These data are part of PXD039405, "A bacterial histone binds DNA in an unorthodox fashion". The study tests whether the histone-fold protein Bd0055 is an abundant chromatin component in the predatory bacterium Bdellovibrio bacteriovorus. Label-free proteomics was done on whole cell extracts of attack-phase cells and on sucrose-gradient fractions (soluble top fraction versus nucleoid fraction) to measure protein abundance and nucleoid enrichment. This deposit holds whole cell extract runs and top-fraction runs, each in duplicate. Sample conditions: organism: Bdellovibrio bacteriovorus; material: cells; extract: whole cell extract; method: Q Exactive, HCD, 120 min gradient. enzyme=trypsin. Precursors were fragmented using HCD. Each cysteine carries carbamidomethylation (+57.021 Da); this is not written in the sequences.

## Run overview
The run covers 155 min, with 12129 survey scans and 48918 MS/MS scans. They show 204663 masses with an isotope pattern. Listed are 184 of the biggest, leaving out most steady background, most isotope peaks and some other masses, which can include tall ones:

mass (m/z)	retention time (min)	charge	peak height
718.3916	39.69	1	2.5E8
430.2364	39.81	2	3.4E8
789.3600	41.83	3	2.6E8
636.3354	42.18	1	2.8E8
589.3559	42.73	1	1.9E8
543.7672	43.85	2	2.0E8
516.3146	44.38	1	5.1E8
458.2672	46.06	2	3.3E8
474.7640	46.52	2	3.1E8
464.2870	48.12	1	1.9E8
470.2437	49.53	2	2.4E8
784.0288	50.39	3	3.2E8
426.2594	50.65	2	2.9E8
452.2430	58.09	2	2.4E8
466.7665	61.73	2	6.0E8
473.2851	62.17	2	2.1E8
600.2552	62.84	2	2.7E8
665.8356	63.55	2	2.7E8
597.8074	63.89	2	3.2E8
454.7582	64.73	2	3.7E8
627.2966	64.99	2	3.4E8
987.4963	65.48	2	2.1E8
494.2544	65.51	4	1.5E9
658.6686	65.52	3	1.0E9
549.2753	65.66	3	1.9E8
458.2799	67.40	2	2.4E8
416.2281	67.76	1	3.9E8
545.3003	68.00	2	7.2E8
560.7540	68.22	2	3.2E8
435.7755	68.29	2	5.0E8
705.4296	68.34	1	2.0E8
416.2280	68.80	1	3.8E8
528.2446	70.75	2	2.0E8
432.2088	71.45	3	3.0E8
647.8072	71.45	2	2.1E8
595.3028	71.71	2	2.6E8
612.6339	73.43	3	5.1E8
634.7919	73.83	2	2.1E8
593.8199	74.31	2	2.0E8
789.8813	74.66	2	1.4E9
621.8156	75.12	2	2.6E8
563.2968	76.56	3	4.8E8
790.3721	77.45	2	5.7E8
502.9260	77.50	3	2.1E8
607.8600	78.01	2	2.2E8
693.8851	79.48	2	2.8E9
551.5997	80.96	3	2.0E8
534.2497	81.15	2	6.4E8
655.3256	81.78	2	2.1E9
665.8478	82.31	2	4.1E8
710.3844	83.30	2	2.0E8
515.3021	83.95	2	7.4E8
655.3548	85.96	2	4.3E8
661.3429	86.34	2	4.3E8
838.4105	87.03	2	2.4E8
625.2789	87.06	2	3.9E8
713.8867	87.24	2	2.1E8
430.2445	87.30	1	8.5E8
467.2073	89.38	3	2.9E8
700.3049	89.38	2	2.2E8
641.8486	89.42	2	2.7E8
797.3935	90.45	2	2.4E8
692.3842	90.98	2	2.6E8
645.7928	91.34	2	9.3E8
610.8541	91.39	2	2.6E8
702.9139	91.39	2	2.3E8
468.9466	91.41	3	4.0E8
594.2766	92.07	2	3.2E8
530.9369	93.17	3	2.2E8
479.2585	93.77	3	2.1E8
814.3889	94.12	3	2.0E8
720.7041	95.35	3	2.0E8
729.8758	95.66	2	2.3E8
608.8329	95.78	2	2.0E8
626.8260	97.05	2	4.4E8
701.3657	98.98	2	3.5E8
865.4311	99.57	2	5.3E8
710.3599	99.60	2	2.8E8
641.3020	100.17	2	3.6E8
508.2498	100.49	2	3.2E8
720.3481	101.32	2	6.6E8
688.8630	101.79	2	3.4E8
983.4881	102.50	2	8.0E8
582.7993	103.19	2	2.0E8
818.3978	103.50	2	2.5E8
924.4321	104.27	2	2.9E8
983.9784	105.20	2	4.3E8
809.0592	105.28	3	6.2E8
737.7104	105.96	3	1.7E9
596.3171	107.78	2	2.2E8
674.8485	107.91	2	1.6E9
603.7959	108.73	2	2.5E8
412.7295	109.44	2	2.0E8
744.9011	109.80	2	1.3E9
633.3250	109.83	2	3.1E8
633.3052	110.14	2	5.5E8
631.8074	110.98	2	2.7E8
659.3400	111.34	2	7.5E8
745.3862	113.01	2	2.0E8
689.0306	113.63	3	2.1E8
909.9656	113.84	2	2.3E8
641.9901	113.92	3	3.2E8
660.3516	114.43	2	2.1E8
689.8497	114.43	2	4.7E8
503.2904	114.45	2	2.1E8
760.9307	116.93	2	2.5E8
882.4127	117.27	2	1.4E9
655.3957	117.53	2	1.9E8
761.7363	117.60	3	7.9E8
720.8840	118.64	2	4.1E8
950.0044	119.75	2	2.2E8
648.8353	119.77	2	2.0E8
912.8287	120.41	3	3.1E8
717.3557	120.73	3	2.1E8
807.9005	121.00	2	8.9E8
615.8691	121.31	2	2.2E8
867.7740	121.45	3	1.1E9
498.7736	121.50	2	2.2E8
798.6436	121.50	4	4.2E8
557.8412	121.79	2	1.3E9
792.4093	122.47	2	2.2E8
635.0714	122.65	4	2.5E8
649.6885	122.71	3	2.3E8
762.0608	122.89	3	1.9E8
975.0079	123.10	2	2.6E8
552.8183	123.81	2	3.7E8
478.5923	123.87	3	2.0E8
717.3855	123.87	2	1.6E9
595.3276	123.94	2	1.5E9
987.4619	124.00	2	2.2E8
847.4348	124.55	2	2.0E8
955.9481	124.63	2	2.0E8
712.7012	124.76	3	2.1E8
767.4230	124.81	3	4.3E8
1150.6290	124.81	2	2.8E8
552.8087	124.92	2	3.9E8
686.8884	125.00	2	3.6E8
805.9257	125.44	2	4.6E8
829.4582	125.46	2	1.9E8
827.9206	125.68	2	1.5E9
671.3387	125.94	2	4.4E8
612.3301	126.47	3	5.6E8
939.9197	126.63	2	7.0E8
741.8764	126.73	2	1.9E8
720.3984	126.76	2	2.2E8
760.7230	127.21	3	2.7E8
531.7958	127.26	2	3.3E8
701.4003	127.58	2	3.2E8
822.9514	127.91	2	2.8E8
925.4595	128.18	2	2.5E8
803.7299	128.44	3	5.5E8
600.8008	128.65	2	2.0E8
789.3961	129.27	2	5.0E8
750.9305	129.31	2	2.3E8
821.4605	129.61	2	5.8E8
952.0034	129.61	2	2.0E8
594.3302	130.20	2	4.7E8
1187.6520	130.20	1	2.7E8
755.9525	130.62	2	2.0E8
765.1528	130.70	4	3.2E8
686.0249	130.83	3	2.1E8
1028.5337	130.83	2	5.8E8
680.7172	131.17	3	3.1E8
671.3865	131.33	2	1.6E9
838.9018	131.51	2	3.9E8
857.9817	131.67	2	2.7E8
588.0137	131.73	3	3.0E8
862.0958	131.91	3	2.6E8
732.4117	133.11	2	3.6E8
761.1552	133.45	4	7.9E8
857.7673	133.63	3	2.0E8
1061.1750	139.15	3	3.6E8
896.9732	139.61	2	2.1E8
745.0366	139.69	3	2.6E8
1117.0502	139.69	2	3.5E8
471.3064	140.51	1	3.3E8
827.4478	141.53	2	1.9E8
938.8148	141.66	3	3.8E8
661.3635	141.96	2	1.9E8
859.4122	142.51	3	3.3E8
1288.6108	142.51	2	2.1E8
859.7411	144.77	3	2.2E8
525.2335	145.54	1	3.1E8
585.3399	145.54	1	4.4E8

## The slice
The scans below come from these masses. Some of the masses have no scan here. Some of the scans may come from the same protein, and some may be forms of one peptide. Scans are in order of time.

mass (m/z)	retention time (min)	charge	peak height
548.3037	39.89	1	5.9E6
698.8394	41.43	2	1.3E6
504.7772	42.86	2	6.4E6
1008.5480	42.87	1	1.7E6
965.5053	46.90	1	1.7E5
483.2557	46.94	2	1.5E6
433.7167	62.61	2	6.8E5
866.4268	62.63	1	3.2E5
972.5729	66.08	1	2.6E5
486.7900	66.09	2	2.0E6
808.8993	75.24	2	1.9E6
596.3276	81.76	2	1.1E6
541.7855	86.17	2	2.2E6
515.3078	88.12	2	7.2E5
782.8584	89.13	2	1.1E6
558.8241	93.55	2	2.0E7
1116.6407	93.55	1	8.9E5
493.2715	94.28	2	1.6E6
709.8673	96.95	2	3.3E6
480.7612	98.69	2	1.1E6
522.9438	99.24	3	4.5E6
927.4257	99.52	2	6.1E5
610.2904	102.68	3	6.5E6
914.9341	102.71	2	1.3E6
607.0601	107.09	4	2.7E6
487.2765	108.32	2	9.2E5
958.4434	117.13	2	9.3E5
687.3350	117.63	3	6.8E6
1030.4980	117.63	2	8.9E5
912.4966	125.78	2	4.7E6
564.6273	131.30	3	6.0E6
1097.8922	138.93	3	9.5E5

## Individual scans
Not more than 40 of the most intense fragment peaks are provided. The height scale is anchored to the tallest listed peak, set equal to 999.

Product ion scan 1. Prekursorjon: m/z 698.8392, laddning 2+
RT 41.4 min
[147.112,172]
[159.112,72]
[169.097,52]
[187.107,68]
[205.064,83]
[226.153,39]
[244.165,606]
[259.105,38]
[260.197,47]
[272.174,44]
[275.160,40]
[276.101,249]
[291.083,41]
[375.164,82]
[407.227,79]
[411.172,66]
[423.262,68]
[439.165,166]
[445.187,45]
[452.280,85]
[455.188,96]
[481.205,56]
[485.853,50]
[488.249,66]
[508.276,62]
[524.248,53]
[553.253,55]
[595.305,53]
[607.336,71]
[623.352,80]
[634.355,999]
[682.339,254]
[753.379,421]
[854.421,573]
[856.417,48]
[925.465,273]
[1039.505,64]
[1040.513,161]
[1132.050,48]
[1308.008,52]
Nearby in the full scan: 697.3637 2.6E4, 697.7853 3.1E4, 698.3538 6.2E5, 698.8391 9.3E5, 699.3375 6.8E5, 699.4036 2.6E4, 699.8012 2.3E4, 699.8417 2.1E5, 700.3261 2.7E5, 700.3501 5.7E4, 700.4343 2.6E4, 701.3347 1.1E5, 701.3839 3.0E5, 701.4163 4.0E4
Shortlist:
1. VSGNNATASSTYPK, 0.99
Fragment annotation:
[147.112,172] y1
[159.112,72] a2
[169.097,52] b2-H2O
[187.107,68] b2
[205.064,83] unknown
[226.153,39] y2-H2O
[244.165,606] y2
[259.105,38] SGN internal
[260.197,47] unknown
[272.174,44] unknown
[275.160,40] unknown
[276.101,249] unknown
[291.083,41] unknown
[375.164,82] unknown
[407.227,79] y3
[411.172,66] unknown
[423.262,68] unknown
[439.165,166] unknown
[445.187,45] unknown
[452.280,85] unknown
[455.188,96] b5-NH3
[481.205,56] unknown
[485.853,50] unknown
[488.249,66] unknown
[508.276,62] y4
[524.248,53] unknown
[553.253,55] unknown
[595.305,53] y5
[607.336,71] unknown
[623.352,80] unknown
[634.355,999] unknown
[682.339,254] y6
[753.379,421] y7
[854.421,573] y8
[856.417,48] unknown
[925.465,273] y9
[1039.505,64] y10
[1040.513,161] unknown
[1132.050,48] unknown
[1308.008,52] unknown

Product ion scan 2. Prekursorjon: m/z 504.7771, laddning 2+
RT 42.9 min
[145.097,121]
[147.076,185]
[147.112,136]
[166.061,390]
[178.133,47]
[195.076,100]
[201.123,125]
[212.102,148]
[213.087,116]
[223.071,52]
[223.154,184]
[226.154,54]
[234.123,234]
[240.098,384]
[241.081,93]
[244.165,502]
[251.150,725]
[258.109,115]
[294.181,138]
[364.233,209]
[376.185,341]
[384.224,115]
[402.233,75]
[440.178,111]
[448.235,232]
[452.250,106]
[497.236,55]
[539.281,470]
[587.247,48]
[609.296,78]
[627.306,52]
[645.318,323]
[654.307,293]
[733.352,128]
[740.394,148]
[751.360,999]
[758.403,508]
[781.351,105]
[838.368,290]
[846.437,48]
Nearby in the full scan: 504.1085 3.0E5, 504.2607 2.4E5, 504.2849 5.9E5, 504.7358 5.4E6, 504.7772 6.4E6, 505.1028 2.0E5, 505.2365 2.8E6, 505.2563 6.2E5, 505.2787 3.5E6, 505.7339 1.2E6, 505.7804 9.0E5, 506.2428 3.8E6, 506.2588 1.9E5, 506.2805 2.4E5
Shortlist:
1. IHLAGDGTPK, 0.99
Fragment annotation:
[145.097,121] unknown
[147.076,185] unknown
[147.112,136] y1
[166.061,390] unknown
[178.133,47] unknown
[195.076,100] unknown
[201.123,125] unknown
[212.102,148] unknown
[213.087,116] unknown
[223.071,52] unknown
[223.154,184] a2
[226.154,54] y2-H2O
[234.123,234] unknown
[240.098,384] unknown
[241.081,93] unknown
[244.165,502] y2
[251.150,725] b2
[258.109,115] unknown
[294.181,138] unknown
[364.233,209] b3
[376.185,341] unknown
[384.224,115] y4-H2O
[402.233,75] y4
[440.178,111] unknown
[448.235,232] y9++
[452.250,106] unknown
[497.236,55] unknown
[539.281,470] unknown
[587.247,48] unknown
[609.296,78] unknown
[627.306,52] y7-H2O
[645.318,323] y7
[654.307,293] unknown
[733.352,128] unknown
[740.394,148] y8-H2O
[751.360,999] unknown
[758.403,508] y8
[781.351,105] unknown
[838.368,290] unknown
[846.437,48] unknown
Probably mixed in: EQPDSGTFK (2+), giving 258.109 = b2; 294.181 = y2; 452.250 = y4; 539.281 = y5; 654.307 = y6; 751.360 = y7

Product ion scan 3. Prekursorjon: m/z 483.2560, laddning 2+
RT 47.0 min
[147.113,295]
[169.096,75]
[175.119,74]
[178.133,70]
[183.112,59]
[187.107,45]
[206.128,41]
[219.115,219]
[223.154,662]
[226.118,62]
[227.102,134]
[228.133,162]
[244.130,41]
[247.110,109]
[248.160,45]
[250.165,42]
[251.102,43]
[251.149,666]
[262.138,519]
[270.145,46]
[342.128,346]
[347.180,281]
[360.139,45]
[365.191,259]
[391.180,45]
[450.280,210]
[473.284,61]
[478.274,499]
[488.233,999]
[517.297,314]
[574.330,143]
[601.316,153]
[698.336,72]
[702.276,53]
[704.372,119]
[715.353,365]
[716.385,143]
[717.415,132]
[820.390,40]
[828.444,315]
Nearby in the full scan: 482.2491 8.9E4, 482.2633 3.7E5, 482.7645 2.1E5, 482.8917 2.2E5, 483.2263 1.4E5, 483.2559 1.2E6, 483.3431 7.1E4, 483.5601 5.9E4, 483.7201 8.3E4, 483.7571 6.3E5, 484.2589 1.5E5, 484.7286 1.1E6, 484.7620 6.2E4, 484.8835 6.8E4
Shortlist:
1. HLNLPEDK, 0.99
Fragment annotation:
[147.113,295] y1
[169.096,75] unknown
[175.119,74] unknown
[178.133,70] unknown
[183.112,59] unknown
[187.107,45] unknown
[206.128,41] unknown
[219.115,219] unknown
[223.154,662] a2
[226.118,62] unknown
[227.102,134] PE internal
[228.133,162] LN internal
[244.130,41] y2-H2O
[247.110,109] unknown
[248.160,45] unknown
[250.165,42] unknown
[251.102,43] unknown
[251.149,666] b2
[262.138,519] y2
[270.145,46] unknown
[342.128,346] PED internal
[347.180,281] b3-H2O
[360.139,45] unknown
[365.191,259] b3
[391.180,45] y3
[450.280,210] a4
[473.284,61] unknown
[478.274,499] b4
[488.233,999] y4
[517.297,314] unknown
[574.330,143] unknown
[601.316,153] y5
[698.336,72] y6-NH3
[702.276,53] unknown
[704.372,119] b6
[715.353,365] y6
[716.385,143] unknown
[717.415,132] unknown
[820.390,40] unknown
[828.444,315] y7

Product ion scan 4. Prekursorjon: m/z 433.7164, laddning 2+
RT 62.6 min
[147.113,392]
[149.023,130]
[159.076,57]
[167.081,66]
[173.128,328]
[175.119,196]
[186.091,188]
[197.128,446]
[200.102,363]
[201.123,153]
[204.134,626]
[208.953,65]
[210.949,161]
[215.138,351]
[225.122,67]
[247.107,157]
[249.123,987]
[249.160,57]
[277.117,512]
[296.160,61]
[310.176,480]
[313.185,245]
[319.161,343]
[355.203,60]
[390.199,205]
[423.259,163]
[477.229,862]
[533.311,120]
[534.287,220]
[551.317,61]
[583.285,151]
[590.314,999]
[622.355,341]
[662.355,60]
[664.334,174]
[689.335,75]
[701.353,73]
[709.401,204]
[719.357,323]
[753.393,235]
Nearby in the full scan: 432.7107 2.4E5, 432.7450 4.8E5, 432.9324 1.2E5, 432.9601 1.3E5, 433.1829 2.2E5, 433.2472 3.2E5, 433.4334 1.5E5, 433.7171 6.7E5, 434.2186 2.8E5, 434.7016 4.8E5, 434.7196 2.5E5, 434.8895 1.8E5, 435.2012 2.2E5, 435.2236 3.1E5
Shortlist:
1. FEISADGK, 0.99
Fragment annotation:
[147.113,392] y1
[149.023,130] unknown
[159.076,57] SA internal
[167.081,66] unknown
[173.128,328] IS-CO internal
[175.119,196] unknown
[186.091,188] unknown
[197.128,446] unknown
[200.102,363] unknown
[201.123,153] IS internal
[204.134,626] y2
[208.953,65] unknown
[210.949,161] unknown
[215.138,351] unknown
[225.122,67] unknown
[247.107,157] unknown
[249.123,987] a2
[249.160,57] unknown
[277.117,512] b2
[296.160,61] unknown
[310.176,480] unknown
[313.185,245] unknown
[319.161,343] y3
[355.203,60] unknown
[390.199,205] b3
[423.259,163] unknown
[477.229,862] b4
[533.311,120] unknown
[534.287,220] unknown
[551.317,61] unknown
[583.285,151] unknown
[590.314,999] y6
[622.355,341] unknown
[662.355,60] unknown
[664.334,174] unknown
[689.335,75] unknown
[701.353,73] unknown
[709.401,204] unknown
[719.357,323] y7
[753.393,235] unknown

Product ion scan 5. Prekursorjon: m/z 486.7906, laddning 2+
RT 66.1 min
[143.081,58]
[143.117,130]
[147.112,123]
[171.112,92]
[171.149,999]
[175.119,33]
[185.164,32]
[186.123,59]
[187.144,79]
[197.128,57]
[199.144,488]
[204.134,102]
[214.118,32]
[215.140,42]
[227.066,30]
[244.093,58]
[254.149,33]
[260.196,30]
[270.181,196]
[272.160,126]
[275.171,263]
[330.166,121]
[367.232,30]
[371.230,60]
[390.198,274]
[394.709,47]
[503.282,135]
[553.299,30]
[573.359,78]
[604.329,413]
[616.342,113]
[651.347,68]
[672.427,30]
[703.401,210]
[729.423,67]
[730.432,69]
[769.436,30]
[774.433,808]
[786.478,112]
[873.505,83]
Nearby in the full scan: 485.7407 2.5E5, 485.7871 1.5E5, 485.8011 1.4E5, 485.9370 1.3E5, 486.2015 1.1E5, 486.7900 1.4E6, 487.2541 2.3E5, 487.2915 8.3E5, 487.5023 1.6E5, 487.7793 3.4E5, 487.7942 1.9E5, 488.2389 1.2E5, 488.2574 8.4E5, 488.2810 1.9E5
Shortlist:
1. VVAVTIDAGK, 0.99
Fragment annotation:
[143.081,58] unknown
[143.117,130] VA-CO internal
[147.112,123] y1
[171.112,92] VA internal
[171.149,999] a2
[175.119,33] unknown
[185.164,32] unknown
[186.123,59] y2-H2O
[187.144,79] TI-CO internal
[197.128,57] TI-H2O internal
[199.144,488] b2
[204.134,102] y2
[214.118,32] unknown
[215.140,42] TI internal
[227.066,30] unknown
[244.093,58] DAG internal
[254.149,33] AVT-H2O internal
[260.196,30] unknown
[270.181,196] b3
[272.160,126] AVT internal
[275.171,263] y3
[330.166,121] TID internal
[367.232,30] unknown
[371.230,60] VAVT internal
[390.198,274] y4
[394.709,47] unknown
[503.282,135] y5
[553.299,30] unknown
[573.359,78] unknown
[604.329,413] y6
[616.342,113] unknown
[651.347,68] unknown
[672.427,30] unknown
[703.401,210] y7
[729.423,67] unknown
[730.432,69] unknown
[769.436,30] unknown
[774.433,808] y8
[786.478,112] unknown
[873.505,83] y9

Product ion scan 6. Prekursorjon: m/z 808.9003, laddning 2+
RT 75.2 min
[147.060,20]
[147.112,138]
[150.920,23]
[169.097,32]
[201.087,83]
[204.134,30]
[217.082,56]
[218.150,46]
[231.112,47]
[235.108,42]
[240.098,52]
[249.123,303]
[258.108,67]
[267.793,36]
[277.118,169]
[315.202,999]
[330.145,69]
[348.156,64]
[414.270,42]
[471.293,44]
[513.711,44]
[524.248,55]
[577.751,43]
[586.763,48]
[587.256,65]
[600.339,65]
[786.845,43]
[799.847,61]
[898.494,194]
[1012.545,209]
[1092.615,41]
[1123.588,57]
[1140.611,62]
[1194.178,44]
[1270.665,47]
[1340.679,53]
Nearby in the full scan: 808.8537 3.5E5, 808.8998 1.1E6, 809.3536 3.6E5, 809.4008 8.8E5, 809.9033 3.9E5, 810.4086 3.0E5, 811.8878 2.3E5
Shortlist:
1. EFAEQNGLQEGVPAK, 0.99
Fragment annotation:
[147.060,20] unknown
[147.112,138] y1
[150.920,23] unknown
[169.097,32] PA internal
[201.087,83] AE internal
[204.134,30] unknown
[217.082,56] unknown
[218.150,46] y2
[231.112,47] unknown
[235.108,42] unknown
[240.098,52] EQ-H2O internal
[249.123,303] a2
[258.108,67] EQ internal
[267.793,36] unknown
[277.118,169] b2
[315.202,999] y3
[330.145,69] b3-H2O
[348.156,64] b3
[414.270,42] y4
[471.293,44] y5
[513.711,44] unknown
[524.248,55] unknown
[577.751,43] unknown
[586.763,48] unknown
[587.256,65] unknown
[600.339,65] y6
[786.845,43] unknown
[799.847,61] unknown
[898.494,194] y9
[1012.545,209] y10
[1092.615,41] unknown
[1123.588,57] unknown
[1140.611,62] unknown
[1194.178,44] unknown
[1270.665,47] unknown
[1340.679,53] y13

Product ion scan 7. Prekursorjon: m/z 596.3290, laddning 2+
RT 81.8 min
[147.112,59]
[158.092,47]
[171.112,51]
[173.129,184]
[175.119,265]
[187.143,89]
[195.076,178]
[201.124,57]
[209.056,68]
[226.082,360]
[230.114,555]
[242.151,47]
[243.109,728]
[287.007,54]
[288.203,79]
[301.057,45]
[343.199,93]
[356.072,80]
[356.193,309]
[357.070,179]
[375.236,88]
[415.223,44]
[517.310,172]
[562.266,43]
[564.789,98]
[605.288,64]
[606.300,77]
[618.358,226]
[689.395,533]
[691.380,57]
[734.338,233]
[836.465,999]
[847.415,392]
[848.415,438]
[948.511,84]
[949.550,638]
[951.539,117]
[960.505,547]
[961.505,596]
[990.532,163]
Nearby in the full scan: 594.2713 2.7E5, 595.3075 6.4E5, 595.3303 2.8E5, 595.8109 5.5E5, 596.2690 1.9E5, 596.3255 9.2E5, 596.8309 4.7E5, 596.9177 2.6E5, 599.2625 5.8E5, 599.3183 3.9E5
Shortlist:
1. NQLFATTQIR, 0.99
Fragment annotation:
[147.112,59] unknown
[158.092,47] y1-NH3
[171.112,51] unknown
[173.129,184] unknown
[175.119,265] y1
[187.143,89] unknown
[195.076,178] unknown
[201.124,57] unknown
[209.056,68] unknown
[226.082,360] b2-NH3
[230.114,555] unknown
[242.151,47] QL internal
[243.109,728] b2
[287.007,54] unknown
[288.203,79] y2
[301.057,45] unknown
[343.199,93] unknown
[356.072,80] unknown
[356.193,309] b3
[357.070,179] unknown
[375.236,88] unknown
[415.223,44] unknown
[517.310,172] y4
[562.266,43] unknown
[564.789,98] unknown
[605.288,64] unknown
[606.300,77] unknown
[618.358,226] y5
[689.395,533] y6
[691.380,57] unknown
[734.338,233] unknown
[836.465,999] y7
[847.415,392] unknown
[848.415,438] unknown
[948.511,84] unknown
[949.550,638] y8
[951.539,117] unknown
[960.505,547] unknown
[961.505,596] unknown
[990.532,163] unknown
Probably mixed in: TQLLEDDSLR (2+), giving 230.114 = b2; 343.199 = b3; 375.236 = y3; 605.288 = y5; 734.338 = y6; 847.415 = y7; 960.505 = y8

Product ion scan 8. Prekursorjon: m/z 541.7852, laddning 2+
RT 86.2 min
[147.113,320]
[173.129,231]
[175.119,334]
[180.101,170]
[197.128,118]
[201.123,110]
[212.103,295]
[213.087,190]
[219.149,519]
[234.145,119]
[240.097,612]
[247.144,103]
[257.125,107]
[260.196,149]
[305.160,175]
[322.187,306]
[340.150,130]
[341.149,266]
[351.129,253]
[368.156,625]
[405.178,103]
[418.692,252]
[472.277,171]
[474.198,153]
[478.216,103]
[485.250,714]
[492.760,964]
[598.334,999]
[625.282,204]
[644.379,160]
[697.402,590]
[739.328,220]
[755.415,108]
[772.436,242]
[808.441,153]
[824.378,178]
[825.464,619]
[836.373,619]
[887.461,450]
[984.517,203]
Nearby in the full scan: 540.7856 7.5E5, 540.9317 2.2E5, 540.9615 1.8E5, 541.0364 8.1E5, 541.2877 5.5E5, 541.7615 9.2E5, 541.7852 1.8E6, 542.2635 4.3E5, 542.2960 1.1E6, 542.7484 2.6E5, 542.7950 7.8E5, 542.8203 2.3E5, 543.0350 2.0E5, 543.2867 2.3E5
Shortlist:
1. EQQVLYFR, 0.99
Fragment annotation:
[147.113,320] unknown
[173.129,231] unknown
[175.119,334] y1
[180.101,170] unknown
[197.128,118] unknown
[201.123,110] unknown
[212.103,295] unknown
[213.087,190] unknown
[219.149,519] unknown
[234.145,119] unknown
[240.097,612] b2-H2O
[247.144,103] unknown
[257.125,107] QQ internal
[260.196,149] unknown
[305.160,175] y2-NH3
[322.187,306] y2
[340.150,130] unknown
[341.149,266] unknown
[351.129,253] unknown
[368.156,625] b3-H2O
[405.178,103] unknown
[418.692,252] unknown
[472.277,171] unknown
[474.198,153] unknown
[478.216,103] unknown
[485.250,714] y3
[492.760,964] unknown
[598.334,999] y4
[625.282,204] unknown
[644.379,160] unknown
[697.402,590] y5
[739.328,220] unknown
[755.415,108] unknown
[772.436,242] unknown
[808.441,153] y6-NH3
[824.378,178] unknown
[825.464,619] y6
[836.373,619] unknown
[887.461,450] unknown
[984.517,203] unknown
Probably mixed in: VPDQTPWLK (2+), giving 147.113 = y1; 197.128 = b2; 260.196 = y2; 644.379 = y5; 772.436 = y6; 887.461 = y7; 984.517 = y8

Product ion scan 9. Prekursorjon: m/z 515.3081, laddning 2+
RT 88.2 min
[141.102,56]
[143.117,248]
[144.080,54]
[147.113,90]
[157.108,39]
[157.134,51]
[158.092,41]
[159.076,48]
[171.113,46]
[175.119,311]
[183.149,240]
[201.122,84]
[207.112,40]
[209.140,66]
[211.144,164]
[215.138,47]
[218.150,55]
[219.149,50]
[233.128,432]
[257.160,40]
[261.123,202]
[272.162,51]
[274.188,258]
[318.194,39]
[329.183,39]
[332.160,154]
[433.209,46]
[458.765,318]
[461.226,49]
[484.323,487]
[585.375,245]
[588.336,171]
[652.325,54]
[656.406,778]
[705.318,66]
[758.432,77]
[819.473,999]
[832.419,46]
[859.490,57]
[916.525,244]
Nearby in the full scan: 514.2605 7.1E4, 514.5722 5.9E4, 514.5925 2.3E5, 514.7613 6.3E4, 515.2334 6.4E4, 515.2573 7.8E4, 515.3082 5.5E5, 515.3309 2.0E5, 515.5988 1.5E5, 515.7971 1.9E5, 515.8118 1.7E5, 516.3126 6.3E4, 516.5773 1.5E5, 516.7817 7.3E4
Shortlist:
1. LPYATPLVR, 0.99
Fragment annotation:
[141.102,56] unknown
[143.117,248] unknown
[144.080,54] unknown
[147.113,90] unknown
[157.108,39] y1-H2O
[157.134,51] unknown
[158.092,41] y1-NH3
[159.076,48] unknown
[171.113,46] unknown
[175.119,311] y1
[183.149,240] a2
[201.122,84] unknown
[207.112,40] unknown
[209.140,66] unknown
[211.144,164] b2
[215.138,47] unknown
[218.150,55] unknown
[219.149,50] unknown
[233.128,432] PY-CO internal
[257.160,40] y2-NH3
[261.123,202] PY internal
[272.162,51] unknown
[274.188,258] y2
[318.194,39] unknown
[329.183,39] unknown
[332.160,154] PYA internal
[433.209,46] PYAT internal
[458.765,318] y8++
[461.226,49] unknown
[484.323,487] y4
[585.375,245] y5
[588.336,171] unknown
[652.325,54] unknown
[656.406,778] y6
[705.318,66] unknown
[758.432,77] unknown
[819.473,999] y7
[832.419,46] unknown
[859.490,57] unknown
[916.525,244] y8

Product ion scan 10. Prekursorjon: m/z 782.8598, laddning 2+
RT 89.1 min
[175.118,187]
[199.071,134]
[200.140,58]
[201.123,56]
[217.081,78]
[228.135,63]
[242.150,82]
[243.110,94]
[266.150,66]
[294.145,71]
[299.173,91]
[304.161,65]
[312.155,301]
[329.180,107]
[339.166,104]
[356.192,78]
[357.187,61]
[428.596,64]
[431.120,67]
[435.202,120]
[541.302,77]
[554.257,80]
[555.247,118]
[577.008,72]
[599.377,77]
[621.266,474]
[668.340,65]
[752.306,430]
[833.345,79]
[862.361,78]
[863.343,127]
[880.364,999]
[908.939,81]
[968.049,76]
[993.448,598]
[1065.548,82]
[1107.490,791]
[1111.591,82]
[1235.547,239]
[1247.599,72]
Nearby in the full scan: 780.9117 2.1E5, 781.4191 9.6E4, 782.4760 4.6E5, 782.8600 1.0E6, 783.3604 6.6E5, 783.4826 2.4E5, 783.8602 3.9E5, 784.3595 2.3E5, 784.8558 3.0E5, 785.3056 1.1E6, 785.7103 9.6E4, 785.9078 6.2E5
Shortlist:
1. ESLQNIQMGEMER, 0.99
Fragment annotation:
[175.118,187] y1
[199.071,134] b2-H2O
[200.140,58] NI-CO internal
[201.123,56] SL internal
[217.081,78] b2
[228.135,63] NI internal
[242.150,82] LQ internal
[243.110,94] QN internal
[266.150,66] unknown
[294.145,71] unknown
[299.173,91] unknown
[304.161,65] y2
[312.155,301] b3-H2O
[329.180,107] SLQ internal
[339.166,104] unknown
[356.192,78] LQN internal
[357.187,61] unknown
[428.596,64] unknown
[431.120,67] unknown
[435.202,120] y3
[541.302,77] unknown
[554.257,80] unknown
[555.247,118] unknown
[577.008,72] unknown
[599.377,77] unknown
[621.266,474] y5
[668.340,65] unknown
[752.306,430] y6
[833.345,79] unknown
[862.361,78] y7-H2O
[863.343,127] y7-NH3
[880.364,999] y7
[908.939,81] unknown
[968.049,76] unknown
[993.448,598] y8
[1065.548,82] unknown
[1107.490,791] y9
[1111.591,82] unknown
[1235.547,239] y10
[1247.599,72] unknown

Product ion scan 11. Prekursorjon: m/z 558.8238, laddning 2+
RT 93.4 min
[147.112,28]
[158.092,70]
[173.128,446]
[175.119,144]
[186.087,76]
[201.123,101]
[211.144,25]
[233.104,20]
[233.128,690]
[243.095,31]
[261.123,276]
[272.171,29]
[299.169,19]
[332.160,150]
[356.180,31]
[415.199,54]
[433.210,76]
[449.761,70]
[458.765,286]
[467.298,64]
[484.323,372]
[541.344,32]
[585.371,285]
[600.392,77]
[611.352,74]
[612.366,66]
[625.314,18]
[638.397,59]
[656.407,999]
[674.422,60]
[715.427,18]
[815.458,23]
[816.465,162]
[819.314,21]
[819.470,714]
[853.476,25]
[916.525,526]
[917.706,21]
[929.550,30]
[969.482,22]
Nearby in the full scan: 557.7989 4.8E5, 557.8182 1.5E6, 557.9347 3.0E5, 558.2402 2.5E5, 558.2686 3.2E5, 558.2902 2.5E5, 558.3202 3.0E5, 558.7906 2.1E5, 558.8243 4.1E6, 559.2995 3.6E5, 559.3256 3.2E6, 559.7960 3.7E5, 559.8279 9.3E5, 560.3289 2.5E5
Against scan 9, the neutral mass is about 87.03 Da heavier. Recurring here: scan 9's y1, y4, y5, y6, y7, y8 and y8++.
Shortlist:
1. SLPYATPLVR, 0.99
Fragment annotation:
[147.112,28] unknown
[158.092,70] y1-NH3
[173.128,446] a2
[175.119,144] y1
[186.087,76] unknown
[201.123,101] b2
[211.144,25] LP internal
[233.104,20] unknown
[233.128,690] PY-CO internal
[243.095,31] unknown
[261.123,276] PY internal
[272.171,29] unknown
[299.169,19] unknown
[332.160,150] PYA internal
[356.180,31] unknown
[415.199,54] unknown
[433.210,76] PYAT internal
[449.761,70] y8-H2O++
[458.765,286] y8++
[467.298,64] y4-NH3
[484.323,372] y4
[541.344,32] unknown
[585.371,285] y5
[600.392,77] unknown
[611.352,74] unknown
[612.366,66] unknown
[625.314,18] unknown
[638.397,59] y6-H2O
[656.407,999] y6
[674.422,60] unknown
[715.427,18] unknown
[815.458,23] unknown
[816.465,162] unknown
[819.314,21] unknown
[819.470,714] y7
[853.476,25] unknown
[916.525,526] y8
[917.706,21] unknown
[929.550,30] unknown
[969.482,22] unknown

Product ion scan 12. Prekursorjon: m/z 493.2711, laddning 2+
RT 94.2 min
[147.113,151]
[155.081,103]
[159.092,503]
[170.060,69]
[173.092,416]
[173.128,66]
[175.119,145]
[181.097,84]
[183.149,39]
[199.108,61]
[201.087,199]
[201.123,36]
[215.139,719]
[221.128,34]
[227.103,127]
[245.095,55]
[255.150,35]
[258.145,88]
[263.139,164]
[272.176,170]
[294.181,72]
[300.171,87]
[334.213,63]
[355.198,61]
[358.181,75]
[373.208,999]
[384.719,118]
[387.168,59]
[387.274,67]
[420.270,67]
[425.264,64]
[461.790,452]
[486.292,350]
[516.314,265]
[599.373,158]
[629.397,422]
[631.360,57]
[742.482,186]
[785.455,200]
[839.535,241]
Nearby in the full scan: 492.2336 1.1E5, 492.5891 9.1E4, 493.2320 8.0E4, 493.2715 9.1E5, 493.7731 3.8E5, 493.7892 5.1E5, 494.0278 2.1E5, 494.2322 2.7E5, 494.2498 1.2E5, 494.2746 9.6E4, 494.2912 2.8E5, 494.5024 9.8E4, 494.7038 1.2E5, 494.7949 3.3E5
Shortlist:
1. AEWILPEK, 0.99
Fragment annotation:
[147.113,151] y1
[155.081,103] unknown
[159.092,503] imm W
[170.060,69] unknown
[173.092,416] a2
[173.128,66] unknown
[175.119,145] unknown
[181.097,84] unknown
[183.149,39] unknown
[199.108,61] PE-CO internal
[201.087,199] b2
[201.123,36] unknown
[215.139,719] unknown
[221.128,34] unknown
[227.103,127] PE internal
[245.095,55] unknown
[255.150,35] unknown
[258.145,88] y2-H2O
[263.139,164] unknown
[272.176,170] WI-CO internal
[294.181,72] unknown
[300.171,87] WI internal
[334.213,63] unknown
[355.198,61] y3-H2O
[358.181,75] unknown
[373.208,999] y3
[384.719,118] y6-NH3++
[387.168,59] b3
[387.274,67] unknown
[420.270,67] unknown
[425.264,64] unknown
[461.790,452] unknown
[486.292,350] y4
[516.314,265] unknown
[599.373,158] y5
[629.397,422] unknown
[631.360,57] unknown
[742.482,186] unknown
[785.455,200] y6
[839.535,241] unknown
Probably mixed in: M[+15.9949]PLIEVIR (2+), giving 175.119 = y1; 245.095 = b2; 358.181 = b3; 387.274 = y3; 516.314 = y4; 629.397 = y5; 742.482 = y6; 839.535 = y7

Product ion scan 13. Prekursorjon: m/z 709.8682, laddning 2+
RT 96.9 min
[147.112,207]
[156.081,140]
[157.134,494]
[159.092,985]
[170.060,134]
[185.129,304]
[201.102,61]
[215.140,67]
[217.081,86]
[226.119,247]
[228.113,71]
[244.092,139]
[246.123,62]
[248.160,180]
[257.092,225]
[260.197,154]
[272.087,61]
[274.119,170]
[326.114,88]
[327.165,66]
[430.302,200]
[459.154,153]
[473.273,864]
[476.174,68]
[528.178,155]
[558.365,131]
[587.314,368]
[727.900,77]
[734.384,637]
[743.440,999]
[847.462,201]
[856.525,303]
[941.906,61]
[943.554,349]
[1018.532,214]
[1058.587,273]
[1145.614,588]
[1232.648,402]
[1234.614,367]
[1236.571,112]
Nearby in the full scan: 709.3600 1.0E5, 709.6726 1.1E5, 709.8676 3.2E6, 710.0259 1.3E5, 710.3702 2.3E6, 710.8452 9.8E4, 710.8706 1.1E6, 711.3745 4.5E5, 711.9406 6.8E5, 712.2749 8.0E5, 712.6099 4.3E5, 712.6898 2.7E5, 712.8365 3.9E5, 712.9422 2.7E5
Shortlist:
1. WSSDSLGQQGLLK, 0.99
Fragment annotation:
[147.112,207] y1
[156.081,140] unknown
[157.134,494] unknown
[159.092,985] imm W
[170.060,134] unknown
[185.129,304] unknown
[201.102,61] unknown
[215.140,67] unknown
[217.081,86] unknown
[226.119,247] unknown
[228.113,71] unknown
[244.092,139] unknown
[246.123,62] a2
[248.160,180] unknown
[257.092,225] unknown
[260.197,154] y2
[272.087,61] unknown
[274.119,170] b2
[326.114,88] unknown
[327.165,66] unknown
[430.302,200] y4
[459.154,153] unknown
[473.273,864] unknown
[476.174,68] b4
[528.178,155] unknown
[558.365,131] y5
[587.314,368] unknown
[727.900,77] unknown
[734.384,637] unknown
[743.440,999] y7
[847.462,201] unknown
[856.525,303] y8
[941.906,61] unknown
[943.554,349] y9
[1018.532,214] unknown
[1058.587,273] y10
[1145.614,588] y11
[1232.648,402] y12
[1234.614,367] unknown
[1236.571,112] unknown

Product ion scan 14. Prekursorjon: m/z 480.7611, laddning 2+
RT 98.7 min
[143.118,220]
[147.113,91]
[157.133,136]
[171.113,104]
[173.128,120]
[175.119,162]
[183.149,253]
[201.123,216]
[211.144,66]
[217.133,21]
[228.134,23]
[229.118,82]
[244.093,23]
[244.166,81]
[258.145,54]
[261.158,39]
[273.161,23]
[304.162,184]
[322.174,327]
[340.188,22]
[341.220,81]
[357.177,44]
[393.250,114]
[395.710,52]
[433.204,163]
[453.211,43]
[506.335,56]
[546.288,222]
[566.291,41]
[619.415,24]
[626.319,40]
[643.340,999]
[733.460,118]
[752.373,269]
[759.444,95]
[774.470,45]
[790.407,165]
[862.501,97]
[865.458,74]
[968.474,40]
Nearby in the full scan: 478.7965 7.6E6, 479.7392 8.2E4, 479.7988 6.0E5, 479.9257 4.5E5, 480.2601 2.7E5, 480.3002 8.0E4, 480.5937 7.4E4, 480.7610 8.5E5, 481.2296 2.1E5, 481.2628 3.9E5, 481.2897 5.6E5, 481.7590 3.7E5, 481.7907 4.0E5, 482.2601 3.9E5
Shortlist:
1. GLFPIEER, 0.99
Fragment annotation:
[143.118,220] a2
[147.113,91] unknown
[157.133,136] unknown
[171.113,104] b2
[173.128,120] unknown
[175.119,162] y1
[183.149,253] PI-CO internal
[201.123,216] unknown
[211.144,66] PI internal
[217.133,21] unknown
[228.134,23] unknown
[229.118,82] unknown
[244.093,23] unknown
[244.166,81] unknown
[258.145,54] unknown
[261.158,39] LF internal
[273.161,23] unknown
[304.162,184] y2
[322.174,327] y5++
[340.188,22] PIE internal
[341.220,81] unknown
[357.177,44] unknown
[393.250,114] unknown
[395.710,52] y6++
[433.204,163] y3
[453.211,43] unknown
[506.335,56] unknown
[546.288,222] y4
[566.291,41] unknown
[619.415,24] unknown
[626.319,40] y5-NH3
[643.340,999] y5
[733.460,118] unknown
[752.373,269] unknown
[759.444,95] unknown
[774.470,45] unknown
[790.407,165] y6
[862.501,97] unknown
[865.458,74] unknown
[968.474,40] unknown

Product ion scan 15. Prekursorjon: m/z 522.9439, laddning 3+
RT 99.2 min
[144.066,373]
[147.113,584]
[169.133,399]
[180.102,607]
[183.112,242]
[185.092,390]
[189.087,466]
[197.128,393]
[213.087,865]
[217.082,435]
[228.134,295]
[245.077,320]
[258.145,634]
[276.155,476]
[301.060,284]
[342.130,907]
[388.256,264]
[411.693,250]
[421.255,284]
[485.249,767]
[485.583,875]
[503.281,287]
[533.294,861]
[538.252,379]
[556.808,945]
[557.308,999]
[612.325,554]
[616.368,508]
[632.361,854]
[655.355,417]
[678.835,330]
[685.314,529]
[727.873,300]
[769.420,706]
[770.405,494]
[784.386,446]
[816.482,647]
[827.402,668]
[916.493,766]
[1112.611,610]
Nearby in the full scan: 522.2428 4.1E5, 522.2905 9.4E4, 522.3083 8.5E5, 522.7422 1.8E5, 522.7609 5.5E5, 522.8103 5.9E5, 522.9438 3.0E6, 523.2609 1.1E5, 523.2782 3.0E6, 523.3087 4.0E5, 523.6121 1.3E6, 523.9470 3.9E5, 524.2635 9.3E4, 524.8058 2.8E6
Shortlist:
1. LPDEPVFHVSGLEK, 0.99
Fragment annotation:
[144.066,373] unknown
[147.113,584] y1
[169.133,399] unknown
[180.102,607] unknown
[183.112,242] unknown
[185.092,390] unknown
[189.087,466] unknown
[197.128,393] unknown
[213.087,865] unknown
[217.082,435] unknown
[228.134,295] unknown
[245.077,320] unknown
[258.145,634] y2-H2O
[276.155,476] y2
[301.060,284] unknown
[342.130,907] PDE internal
[388.256,264] unknown
[411.693,250] unknown
[421.255,284] unknown
[485.249,767] y13+++
[485.583,875] y13+++ isotope
[503.281,287] unknown
[533.294,861] y5
[538.252,379] PDEPV internal
[556.808,945] y10++
[557.308,999] y10++ isotope
[612.325,554] y11-H2O++
[616.368,508] unknown
[632.361,854] y6
[655.355,417] unknown
[678.835,330] unknown
[685.314,529] unknown
[727.873,300] unknown
[769.420,706] y7
[770.405,494] unknown
[784.386,446] unknown
[816.482,647] unknown
[827.402,668] unknown
[916.493,766] y8
[1112.611,610] y10
Probably mixed in: LNSLLDGALK (2+), giving 228.134 = b2; 388.256 = y4; 503.281 = y5; 616.368 = y6; 816.482 = y8

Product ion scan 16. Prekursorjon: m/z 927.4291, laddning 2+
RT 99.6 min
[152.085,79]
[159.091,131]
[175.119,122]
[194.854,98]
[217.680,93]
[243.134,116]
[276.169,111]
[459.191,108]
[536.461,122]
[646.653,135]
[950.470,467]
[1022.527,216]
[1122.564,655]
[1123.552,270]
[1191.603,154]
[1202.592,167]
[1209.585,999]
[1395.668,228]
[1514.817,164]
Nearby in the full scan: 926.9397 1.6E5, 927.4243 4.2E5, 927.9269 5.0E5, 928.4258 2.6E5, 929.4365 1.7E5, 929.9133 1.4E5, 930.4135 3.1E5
Shortlist:
1. DTAGNWSTATSQATWTR, 0.90
Fragment annotation:
[152.085,79] unknown
[159.091,131] imm W
[175.119,122] y1
[194.854,98] unknown
[217.680,93] unknown
[243.134,116] unknown
[276.169,111] y2
[459.191,108] b5
[536.461,122] unknown
[646.653,135] unknown
[950.470,467] y8
[1022.527,216] unknown
[1122.564,655] y10
[1123.552,270] unknown
[1191.603,154] unknown
[1202.592,167] unknown
[1209.585,999] y11
[1395.668,228] y12
[1514.817,164] unknown

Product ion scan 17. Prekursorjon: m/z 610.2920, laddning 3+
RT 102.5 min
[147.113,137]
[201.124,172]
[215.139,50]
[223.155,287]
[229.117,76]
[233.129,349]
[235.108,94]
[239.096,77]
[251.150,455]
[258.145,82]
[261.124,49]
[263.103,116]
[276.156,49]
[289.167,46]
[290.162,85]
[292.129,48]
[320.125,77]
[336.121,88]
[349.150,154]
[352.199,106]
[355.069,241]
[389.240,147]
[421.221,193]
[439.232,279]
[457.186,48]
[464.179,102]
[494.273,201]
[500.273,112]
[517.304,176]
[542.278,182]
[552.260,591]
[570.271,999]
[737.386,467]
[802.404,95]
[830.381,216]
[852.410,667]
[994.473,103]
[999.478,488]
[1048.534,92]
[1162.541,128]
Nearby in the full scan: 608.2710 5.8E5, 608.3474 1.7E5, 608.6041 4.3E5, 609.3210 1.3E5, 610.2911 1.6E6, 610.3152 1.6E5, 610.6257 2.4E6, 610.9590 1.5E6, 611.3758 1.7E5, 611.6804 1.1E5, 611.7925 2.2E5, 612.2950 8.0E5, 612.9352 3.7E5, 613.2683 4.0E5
Shortlist:
1. HITSMPYFDGYQLEK, 0.99
Fragment annotation:
[147.113,137] y1
[201.124,172] unknown
[215.139,50] IT internal
[223.155,287] a2
[229.117,76] unknown
[233.129,349] PY-CO internal
[235.108,94] FD-CO internal
[239.096,77] unknown
[251.150,455] b2
[258.145,82] y2-H2O
[261.124,49] PY internal
[263.103,116] FD internal
[276.156,49] y2
[289.167,46] unknown
[290.162,85] unknown
[292.129,48] YQ internal
[320.125,77] TSM internal
[336.121,88] DGY internal
[349.150,154] GYQ internal
[352.199,106] b3
[355.069,241] unknown
[389.240,147] y3
[421.221,193] b4-H2O
[439.232,279] b4
[457.186,48] unknown
[464.179,102] DGYQ internal
[494.273,201] unknown
[500.273,112] y4-NH3
[517.304,176] y4
[542.278,182] a5
[552.260,591] b5-H2O
[570.271,999] b5
[737.386,467] y6
[802.404,95] unknown
[830.381,216] b7
[852.410,667] y7
[994.473,103] unknown
[999.478,488] y8
[1048.534,92] unknown
[1162.541,128] y9

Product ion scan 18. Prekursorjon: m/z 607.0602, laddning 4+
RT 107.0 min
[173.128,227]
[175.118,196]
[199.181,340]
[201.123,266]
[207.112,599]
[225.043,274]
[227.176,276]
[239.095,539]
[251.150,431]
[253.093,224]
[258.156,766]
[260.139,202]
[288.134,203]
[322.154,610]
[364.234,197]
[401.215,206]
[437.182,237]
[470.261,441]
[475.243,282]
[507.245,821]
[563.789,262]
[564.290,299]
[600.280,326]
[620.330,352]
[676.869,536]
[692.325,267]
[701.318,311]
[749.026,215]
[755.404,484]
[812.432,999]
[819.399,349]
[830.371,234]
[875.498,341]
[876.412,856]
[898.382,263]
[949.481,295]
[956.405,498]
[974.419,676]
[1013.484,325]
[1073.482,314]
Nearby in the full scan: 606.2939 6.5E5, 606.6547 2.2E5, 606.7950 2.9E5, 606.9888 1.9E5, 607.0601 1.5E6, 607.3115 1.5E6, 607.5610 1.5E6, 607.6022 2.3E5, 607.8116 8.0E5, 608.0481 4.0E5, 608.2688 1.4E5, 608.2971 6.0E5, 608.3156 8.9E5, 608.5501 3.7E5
Shortlist:
1. SFIHDTESGVLILHGPTALDM[+15.9949]R, 0.99
Fragment annotation:
[173.128,227] unknown
[175.118,196] y1
[199.181,340] LI-CO internal
[201.123,266] unknown
[207.112,599] a2
[225.043,274] unknown
[227.176,276] LI internal
[239.095,539] unknown
[251.150,431] IH internal
[253.093,224] HD internal
[258.156,766] y2-CH4SO
[260.139,202] unknown
[288.134,203] unknown
[322.154,610] y2
[364.234,197] ILH internal
[401.215,206] unknown
[437.182,237] y3
[470.261,441] unknown
[475.243,282] y9-CH4SO++
[507.245,821] y9++
[563.789,262] y10++
[564.290,299] y10++ isotope
[600.280,326] b5
[620.330,352] y11++
[676.869,536] y12++
[692.325,267] unknown
[701.318,311] b6
[749.026,215] unknown
[755.404,484] y7-CH4SO
[812.432,999] unknown
[819.399,349] y7
[830.371,234] b7
[875.498,341] unknown
[876.412,856] y8
[898.382,263] unknown
[949.481,295] y9-CH4SO
[956.405,498] b9-H2O
[974.419,676] b9
[1013.484,325] y9
[1073.482,314] b10

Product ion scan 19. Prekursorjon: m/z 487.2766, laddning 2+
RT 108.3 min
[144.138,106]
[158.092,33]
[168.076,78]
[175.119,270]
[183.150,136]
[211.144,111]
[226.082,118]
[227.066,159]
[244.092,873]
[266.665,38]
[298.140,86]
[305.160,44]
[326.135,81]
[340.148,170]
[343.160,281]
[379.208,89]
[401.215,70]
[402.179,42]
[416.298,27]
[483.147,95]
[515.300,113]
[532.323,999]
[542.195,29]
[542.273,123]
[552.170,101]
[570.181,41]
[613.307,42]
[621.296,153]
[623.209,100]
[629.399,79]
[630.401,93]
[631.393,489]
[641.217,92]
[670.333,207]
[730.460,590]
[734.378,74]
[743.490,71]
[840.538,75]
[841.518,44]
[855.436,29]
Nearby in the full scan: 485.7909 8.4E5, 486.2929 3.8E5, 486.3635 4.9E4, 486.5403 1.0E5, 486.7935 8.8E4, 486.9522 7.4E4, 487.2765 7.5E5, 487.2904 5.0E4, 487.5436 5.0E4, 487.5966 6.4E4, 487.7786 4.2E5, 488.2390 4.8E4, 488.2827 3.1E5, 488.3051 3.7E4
Shortlist:
1. DQVVPLFR, 0.99
Fragment annotation:
[144.138,106] unknown
[158.092,33] y1-NH3
[168.076,78] unknown
[175.119,270] y1
[183.150,136] PL-CO internal
[211.144,111] PL internal
[226.082,118] b2-H2O
[227.066,159] b2-NH3
[244.092,873] b2
[266.665,38] y4++
[298.140,86] unknown
[305.160,44] y2-NH3
[326.135,81] b3-NH3
[340.148,170] unknown
[343.160,281] b3
[379.208,89] unknown
[401.215,70] unknown
[402.179,42] unknown
[416.298,27] unknown
[483.147,95] unknown
[515.300,113] y4-NH3
[532.323,999] y4
[542.195,29] unknown
[542.273,123] unknown
[552.170,101] unknown
[570.181,41] unknown
[613.307,42] unknown
[621.296,153] unknown
[623.209,100] unknown
[629.399,79] unknown
[630.401,93] unknown
[631.393,489] y5
[641.217,92] unknown
[670.333,207] unknown
[730.460,590] y6
[734.378,74] unknown
[743.490,71] unknown
[840.538,75] unknown
[841.518,44] unknown
[855.436,29] unknown

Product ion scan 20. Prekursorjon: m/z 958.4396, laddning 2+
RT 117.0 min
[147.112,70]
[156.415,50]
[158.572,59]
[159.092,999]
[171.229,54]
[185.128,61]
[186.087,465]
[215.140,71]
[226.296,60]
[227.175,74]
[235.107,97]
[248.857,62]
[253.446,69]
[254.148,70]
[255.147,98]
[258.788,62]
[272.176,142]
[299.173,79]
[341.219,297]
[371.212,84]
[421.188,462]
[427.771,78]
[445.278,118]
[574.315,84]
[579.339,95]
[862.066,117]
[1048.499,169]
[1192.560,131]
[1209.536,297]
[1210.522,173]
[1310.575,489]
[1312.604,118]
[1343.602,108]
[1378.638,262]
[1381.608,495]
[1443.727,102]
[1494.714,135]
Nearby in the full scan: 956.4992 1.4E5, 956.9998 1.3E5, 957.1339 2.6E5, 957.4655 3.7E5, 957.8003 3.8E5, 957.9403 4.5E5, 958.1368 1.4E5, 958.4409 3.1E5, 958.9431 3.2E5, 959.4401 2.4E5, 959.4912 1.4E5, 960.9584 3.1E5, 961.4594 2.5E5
Shortlist: none found

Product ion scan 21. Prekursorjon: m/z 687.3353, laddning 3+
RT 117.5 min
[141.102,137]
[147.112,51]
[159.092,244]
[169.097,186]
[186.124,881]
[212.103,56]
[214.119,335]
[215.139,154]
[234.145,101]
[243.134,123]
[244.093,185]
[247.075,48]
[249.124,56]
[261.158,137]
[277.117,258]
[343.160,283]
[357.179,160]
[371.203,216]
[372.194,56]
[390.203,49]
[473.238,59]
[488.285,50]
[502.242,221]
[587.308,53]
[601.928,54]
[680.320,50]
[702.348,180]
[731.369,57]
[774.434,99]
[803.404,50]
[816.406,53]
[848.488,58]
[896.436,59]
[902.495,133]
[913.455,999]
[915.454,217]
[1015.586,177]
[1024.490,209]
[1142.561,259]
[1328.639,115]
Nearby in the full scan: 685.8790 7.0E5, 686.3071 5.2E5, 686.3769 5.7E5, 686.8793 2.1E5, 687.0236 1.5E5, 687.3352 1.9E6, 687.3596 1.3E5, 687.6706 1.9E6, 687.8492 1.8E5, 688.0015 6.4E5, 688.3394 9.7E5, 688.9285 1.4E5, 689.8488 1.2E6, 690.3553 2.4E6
Shortlist:
1. NVEIFEWTQPNSIMHSK, 0.99
Fragment annotation:
[141.102,137] unknown
[147.112,51] y1
[159.092,244] imm W
[169.097,186] unknown
[186.124,881] a2
[212.103,56] PN internal
[214.119,335] b2
[215.139,154] EI-CO internal
[234.145,101] y2
[243.134,123] EI internal
[244.093,185] unknown
[247.075,48] unknown
[249.124,56] FE-CO internal
[261.158,137] IF internal
[277.117,258] FE internal
[343.160,283] b3
[357.179,160] unknown
[371.203,216] y3
[372.194,56] EIF-H2O internal
[390.203,49] EIF internal
[473.238,59] unknown
[488.285,50] unknown
[502.242,221] y4
[587.308,53] unknown
[601.928,54] unknown
[680.320,50] PNSIMH internal
[702.348,180] unknown
[731.369,57] unknown
[774.434,99] unknown
[803.404,50] unknown
[816.406,53] y7
[848.488,58] unknown
[896.436,59] y8-NH3
[902.495,133] unknown
[913.455,999] y8
[915.454,217] unknown
[1015.586,177] unknown
[1024.490,209] y9-NH3
[1142.561,259] y10
[1328.639,115] y11

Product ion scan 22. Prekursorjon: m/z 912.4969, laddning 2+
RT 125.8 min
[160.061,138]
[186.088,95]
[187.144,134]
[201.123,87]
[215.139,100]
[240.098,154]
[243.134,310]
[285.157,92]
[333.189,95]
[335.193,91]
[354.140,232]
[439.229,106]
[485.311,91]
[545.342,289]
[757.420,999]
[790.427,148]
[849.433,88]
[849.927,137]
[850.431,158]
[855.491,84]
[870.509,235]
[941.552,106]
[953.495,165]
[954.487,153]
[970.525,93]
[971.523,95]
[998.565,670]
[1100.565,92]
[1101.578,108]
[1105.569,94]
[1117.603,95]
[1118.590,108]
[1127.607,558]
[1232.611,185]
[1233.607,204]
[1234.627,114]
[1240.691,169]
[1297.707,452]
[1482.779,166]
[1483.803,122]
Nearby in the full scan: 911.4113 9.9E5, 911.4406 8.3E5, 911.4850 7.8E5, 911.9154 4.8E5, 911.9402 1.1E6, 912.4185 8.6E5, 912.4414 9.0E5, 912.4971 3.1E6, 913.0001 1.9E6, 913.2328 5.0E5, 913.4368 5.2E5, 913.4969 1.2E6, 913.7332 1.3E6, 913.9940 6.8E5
Shortlist:
1. IEVGQGLEGAIPDVIASR, 0.99
Fragment annotation:
[160.061,138] unknown
[186.088,95] GQ internal
[187.144,134] unknown
[201.123,87] unknown
[215.139,100] a2
[240.098,154] unknown
[243.134,310] b2
[285.157,92] VGQ internal
[333.189,95] y3
[335.193,91] unknown
[354.140,232] unknown
[439.229,106] unknown
[485.311,91] unknown
[545.342,289] y5
[757.420,999] y7
[790.427,148] unknown
[849.433,88] unknown
[849.927,137] unknown
[850.431,158] unknown
[855.491,84] unknown
[870.509,235] y8
[941.552,106] y9
[953.495,165] unknown
[954.487,153] b10
[970.525,93] unknown
[971.523,95] unknown
[998.565,670] y10
[1100.565,92] unknown
[1101.578,108] unknown
[1105.569,94] unknown
[1117.603,95] unknown
[1118.590,108] unknown
[1127.607,558] y11
[1232.611,185] unknown
[1233.607,204] unknown
[1234.627,114] unknown
[1240.691,169] y12
[1297.707,452] y13
[1482.779,166] unknown
[1483.803,122] unknown

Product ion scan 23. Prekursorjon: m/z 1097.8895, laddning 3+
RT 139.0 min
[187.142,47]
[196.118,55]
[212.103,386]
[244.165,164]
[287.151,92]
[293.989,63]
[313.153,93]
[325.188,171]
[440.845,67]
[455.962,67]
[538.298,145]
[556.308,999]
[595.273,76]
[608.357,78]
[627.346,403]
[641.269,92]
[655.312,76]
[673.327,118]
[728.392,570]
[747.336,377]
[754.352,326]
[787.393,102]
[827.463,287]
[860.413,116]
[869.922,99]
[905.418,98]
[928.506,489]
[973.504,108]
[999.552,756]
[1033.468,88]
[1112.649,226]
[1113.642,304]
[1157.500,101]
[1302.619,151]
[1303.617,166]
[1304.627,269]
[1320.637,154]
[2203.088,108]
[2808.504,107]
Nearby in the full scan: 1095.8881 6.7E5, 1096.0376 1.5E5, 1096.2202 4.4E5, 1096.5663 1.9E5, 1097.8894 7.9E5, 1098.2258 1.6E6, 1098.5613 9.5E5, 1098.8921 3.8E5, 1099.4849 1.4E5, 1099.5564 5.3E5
Shortlist:
1. QWTQNLDFSSLPNLYSGDLIATVTAPGGTPK, 0.90
Fragment annotation:
[187.142,47] unknown
[196.118,55] unknown
[212.103,386] PN internal
[244.165,164] y2
[287.151,92] a2
[293.989,63] unknown
[313.153,93] PGGT internal
[325.188,171] LPN internal
[440.845,67] unknown
[455.962,67] unknown
[538.298,145] y6-H2O
[556.308,999] y6
[595.273,76] unknown
[608.357,78] unknown
[627.346,403] y7
[641.269,92] b5-NH3
[655.312,76] unknown
[673.327,118] unknown
[728.392,570] y8
[747.336,377] unknown
[754.352,326] b6-NH3
[787.393,102] unknown
[827.463,287] y9
[860.413,116] unknown
[869.922,99] unknown
[905.418,98] unknown
[928.506,489] y10
[973.504,108] unknown
[999.552,756] y11
[1033.468,88] b8
[1112.649,226] y12
[1113.642,304] unknown
[1157.500,101] unknown
[1302.619,151] b11-H2O
[1303.617,166] b11-H2O isotope
[1304.627,269] unknown
[1320.637,154] b11
[2203.088,108] unknown
[2808.504,107] unknown

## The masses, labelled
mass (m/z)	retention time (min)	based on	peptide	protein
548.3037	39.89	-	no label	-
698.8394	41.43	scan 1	VSGNNATASSTYPK	Putative RTX family exoprotein (Q6MMK5)
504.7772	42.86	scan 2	IHLAGDGTPK	PLD phosphodiesterase domain-containing protein (Q6MNJ6)
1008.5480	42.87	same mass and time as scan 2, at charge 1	IHLAGDGTPK	PLD phosphodiesterase domain-containing protein (Q6MNJ6)
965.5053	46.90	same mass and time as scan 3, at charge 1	HLNLPEDK	Calcineurin-like phosphoesterase domain-containing protein (Q6MRM2)
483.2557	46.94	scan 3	HLNLPEDK	Calcineurin-like phosphoesterase domain-containing protein (Q6MRM2)
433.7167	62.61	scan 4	FEISADGK	Uncharacterized protein (Q6MNJ3)
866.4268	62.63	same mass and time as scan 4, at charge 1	FEISADGK	Uncharacterized protein (Q6MNJ3)
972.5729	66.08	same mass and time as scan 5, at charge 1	VVAVTIDAGK	Uncharacterized protein (Q6MNJ3)
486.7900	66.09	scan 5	VVAVTIDAGK	Uncharacterized protein (Q6MNJ3)
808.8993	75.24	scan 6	EFAEQNGLQEGVPAK	Hypothetical membrane spanning protein (Q6MNN6)
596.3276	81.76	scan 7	NQLFATTQIR	Uncharacterized protein (Q6MNJ3)
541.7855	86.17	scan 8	EQQVLYFR	Putative RTX family exoprotein (Q6MMK5)
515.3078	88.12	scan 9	LPYATPLVR	PLD phosphodiesterase domain-containing protein (Q6MNJ6)
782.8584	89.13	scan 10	ESLQNIQMGEMER	Uncharacterized protein (Q6MNJ3)
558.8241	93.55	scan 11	SLPYATPLVR	PLD phosphodiesterase domain-containing protein (Q6MNJ6)
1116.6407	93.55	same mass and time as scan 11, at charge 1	SLPYATPLVR	PLD phosphodiesterase domain-containing protein (Q6MNJ6)
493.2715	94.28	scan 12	AEWILPEK	Putative RTX family exoprotein (Q6MMK5)
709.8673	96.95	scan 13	WSSDSLGQQGLLK	Putative RTX family exoprotein (Q6MMK5)
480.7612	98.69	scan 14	GLFPIEER	Calcineurin-like phosphoesterase domain-containing protein (Q6MRM2)
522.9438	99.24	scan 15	LPDEPVFHVSGLEK	Calcineurin-like phosphoesterase domain-containing protein (Q6MRM2)
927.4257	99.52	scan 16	DTAGNWSTATSQATWTR	Putative RTX family exoprotein (Q6MMK5)
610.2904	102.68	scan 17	HITSMPYFDGYQLEK	PLD phosphodiesterase domain-containing protein (Q6MNJ6)
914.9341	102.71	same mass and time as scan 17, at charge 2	HITSMPYFDGYQLEK	PLD phosphodiesterase domain-containing protein (Q6MNJ6)
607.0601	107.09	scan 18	SFIHDTESGVLILHGPTALDM[+15.9949]R	PLD phosphodiesterase domain-containing protein (Q6MNJ6)
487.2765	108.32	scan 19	DQVVPLFR	Hypothetical membrane spanning protein (Q6MNN6)
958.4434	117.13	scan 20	no label	-
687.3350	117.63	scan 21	NVEIFEWTQPNSIMHSK	PLD phosphodiesterase domain-containing protein (Q6MNJ6)
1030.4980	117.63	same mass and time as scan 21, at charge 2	NVEIFEWTQPNSIMHSK	PLD phosphodiesterase domain-containing protein (Q6MNJ6)
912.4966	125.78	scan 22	IEVGQGLEGAIPDVIASR	Hypothetical membrane spanning protein (Q6MNN6)
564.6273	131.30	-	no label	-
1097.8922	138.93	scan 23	QWTQNLDFSSLPNLYSGDLIATVTAPGGTPK	Putative RTX family exoprotein (Q6MMK5)

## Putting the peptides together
- Scans 1, 8, 12, 13, 16 and 23: 6 peptides of Putative RTX family exoprotein (Bd1623, Q6MMK5). These scans cover residues 48-68, 73-80, 189-219, 864-877 and 960-976 of its 2828 residues.
- Scans 2, 9, 11, 17, 18 and 21: 6 peptides of PLD phosphodiesterase domain-containing protein (Bd1257, Q6MNJ6). These scans cover residues 544-568, 614-623, 639-655 and 675-696 of its 730 residues.
- Scans 3, 14 and 15: 3 peptides of Calcineurin-like phosphoesterase domain-containing protein (Bd0054, Q6MRM2). These scans cover residues 73-86, 89-96 and 148-155 of its 473 residues.
- Scans 4, 5, 7 and 10: 4 peptides of Uncharacterized protein (Bd1260, Q6MNJ3). These scans cover residues 33-55, 141-150 and 249-256 of its 301 residues.
- Scans 6, 19 and 22: 3 peptides of Hypothetical membrane spanning protein (Bd1208, Q6MNN6). These scans cover residues 110-127, 131-138 and 160-174 of its 251 residues.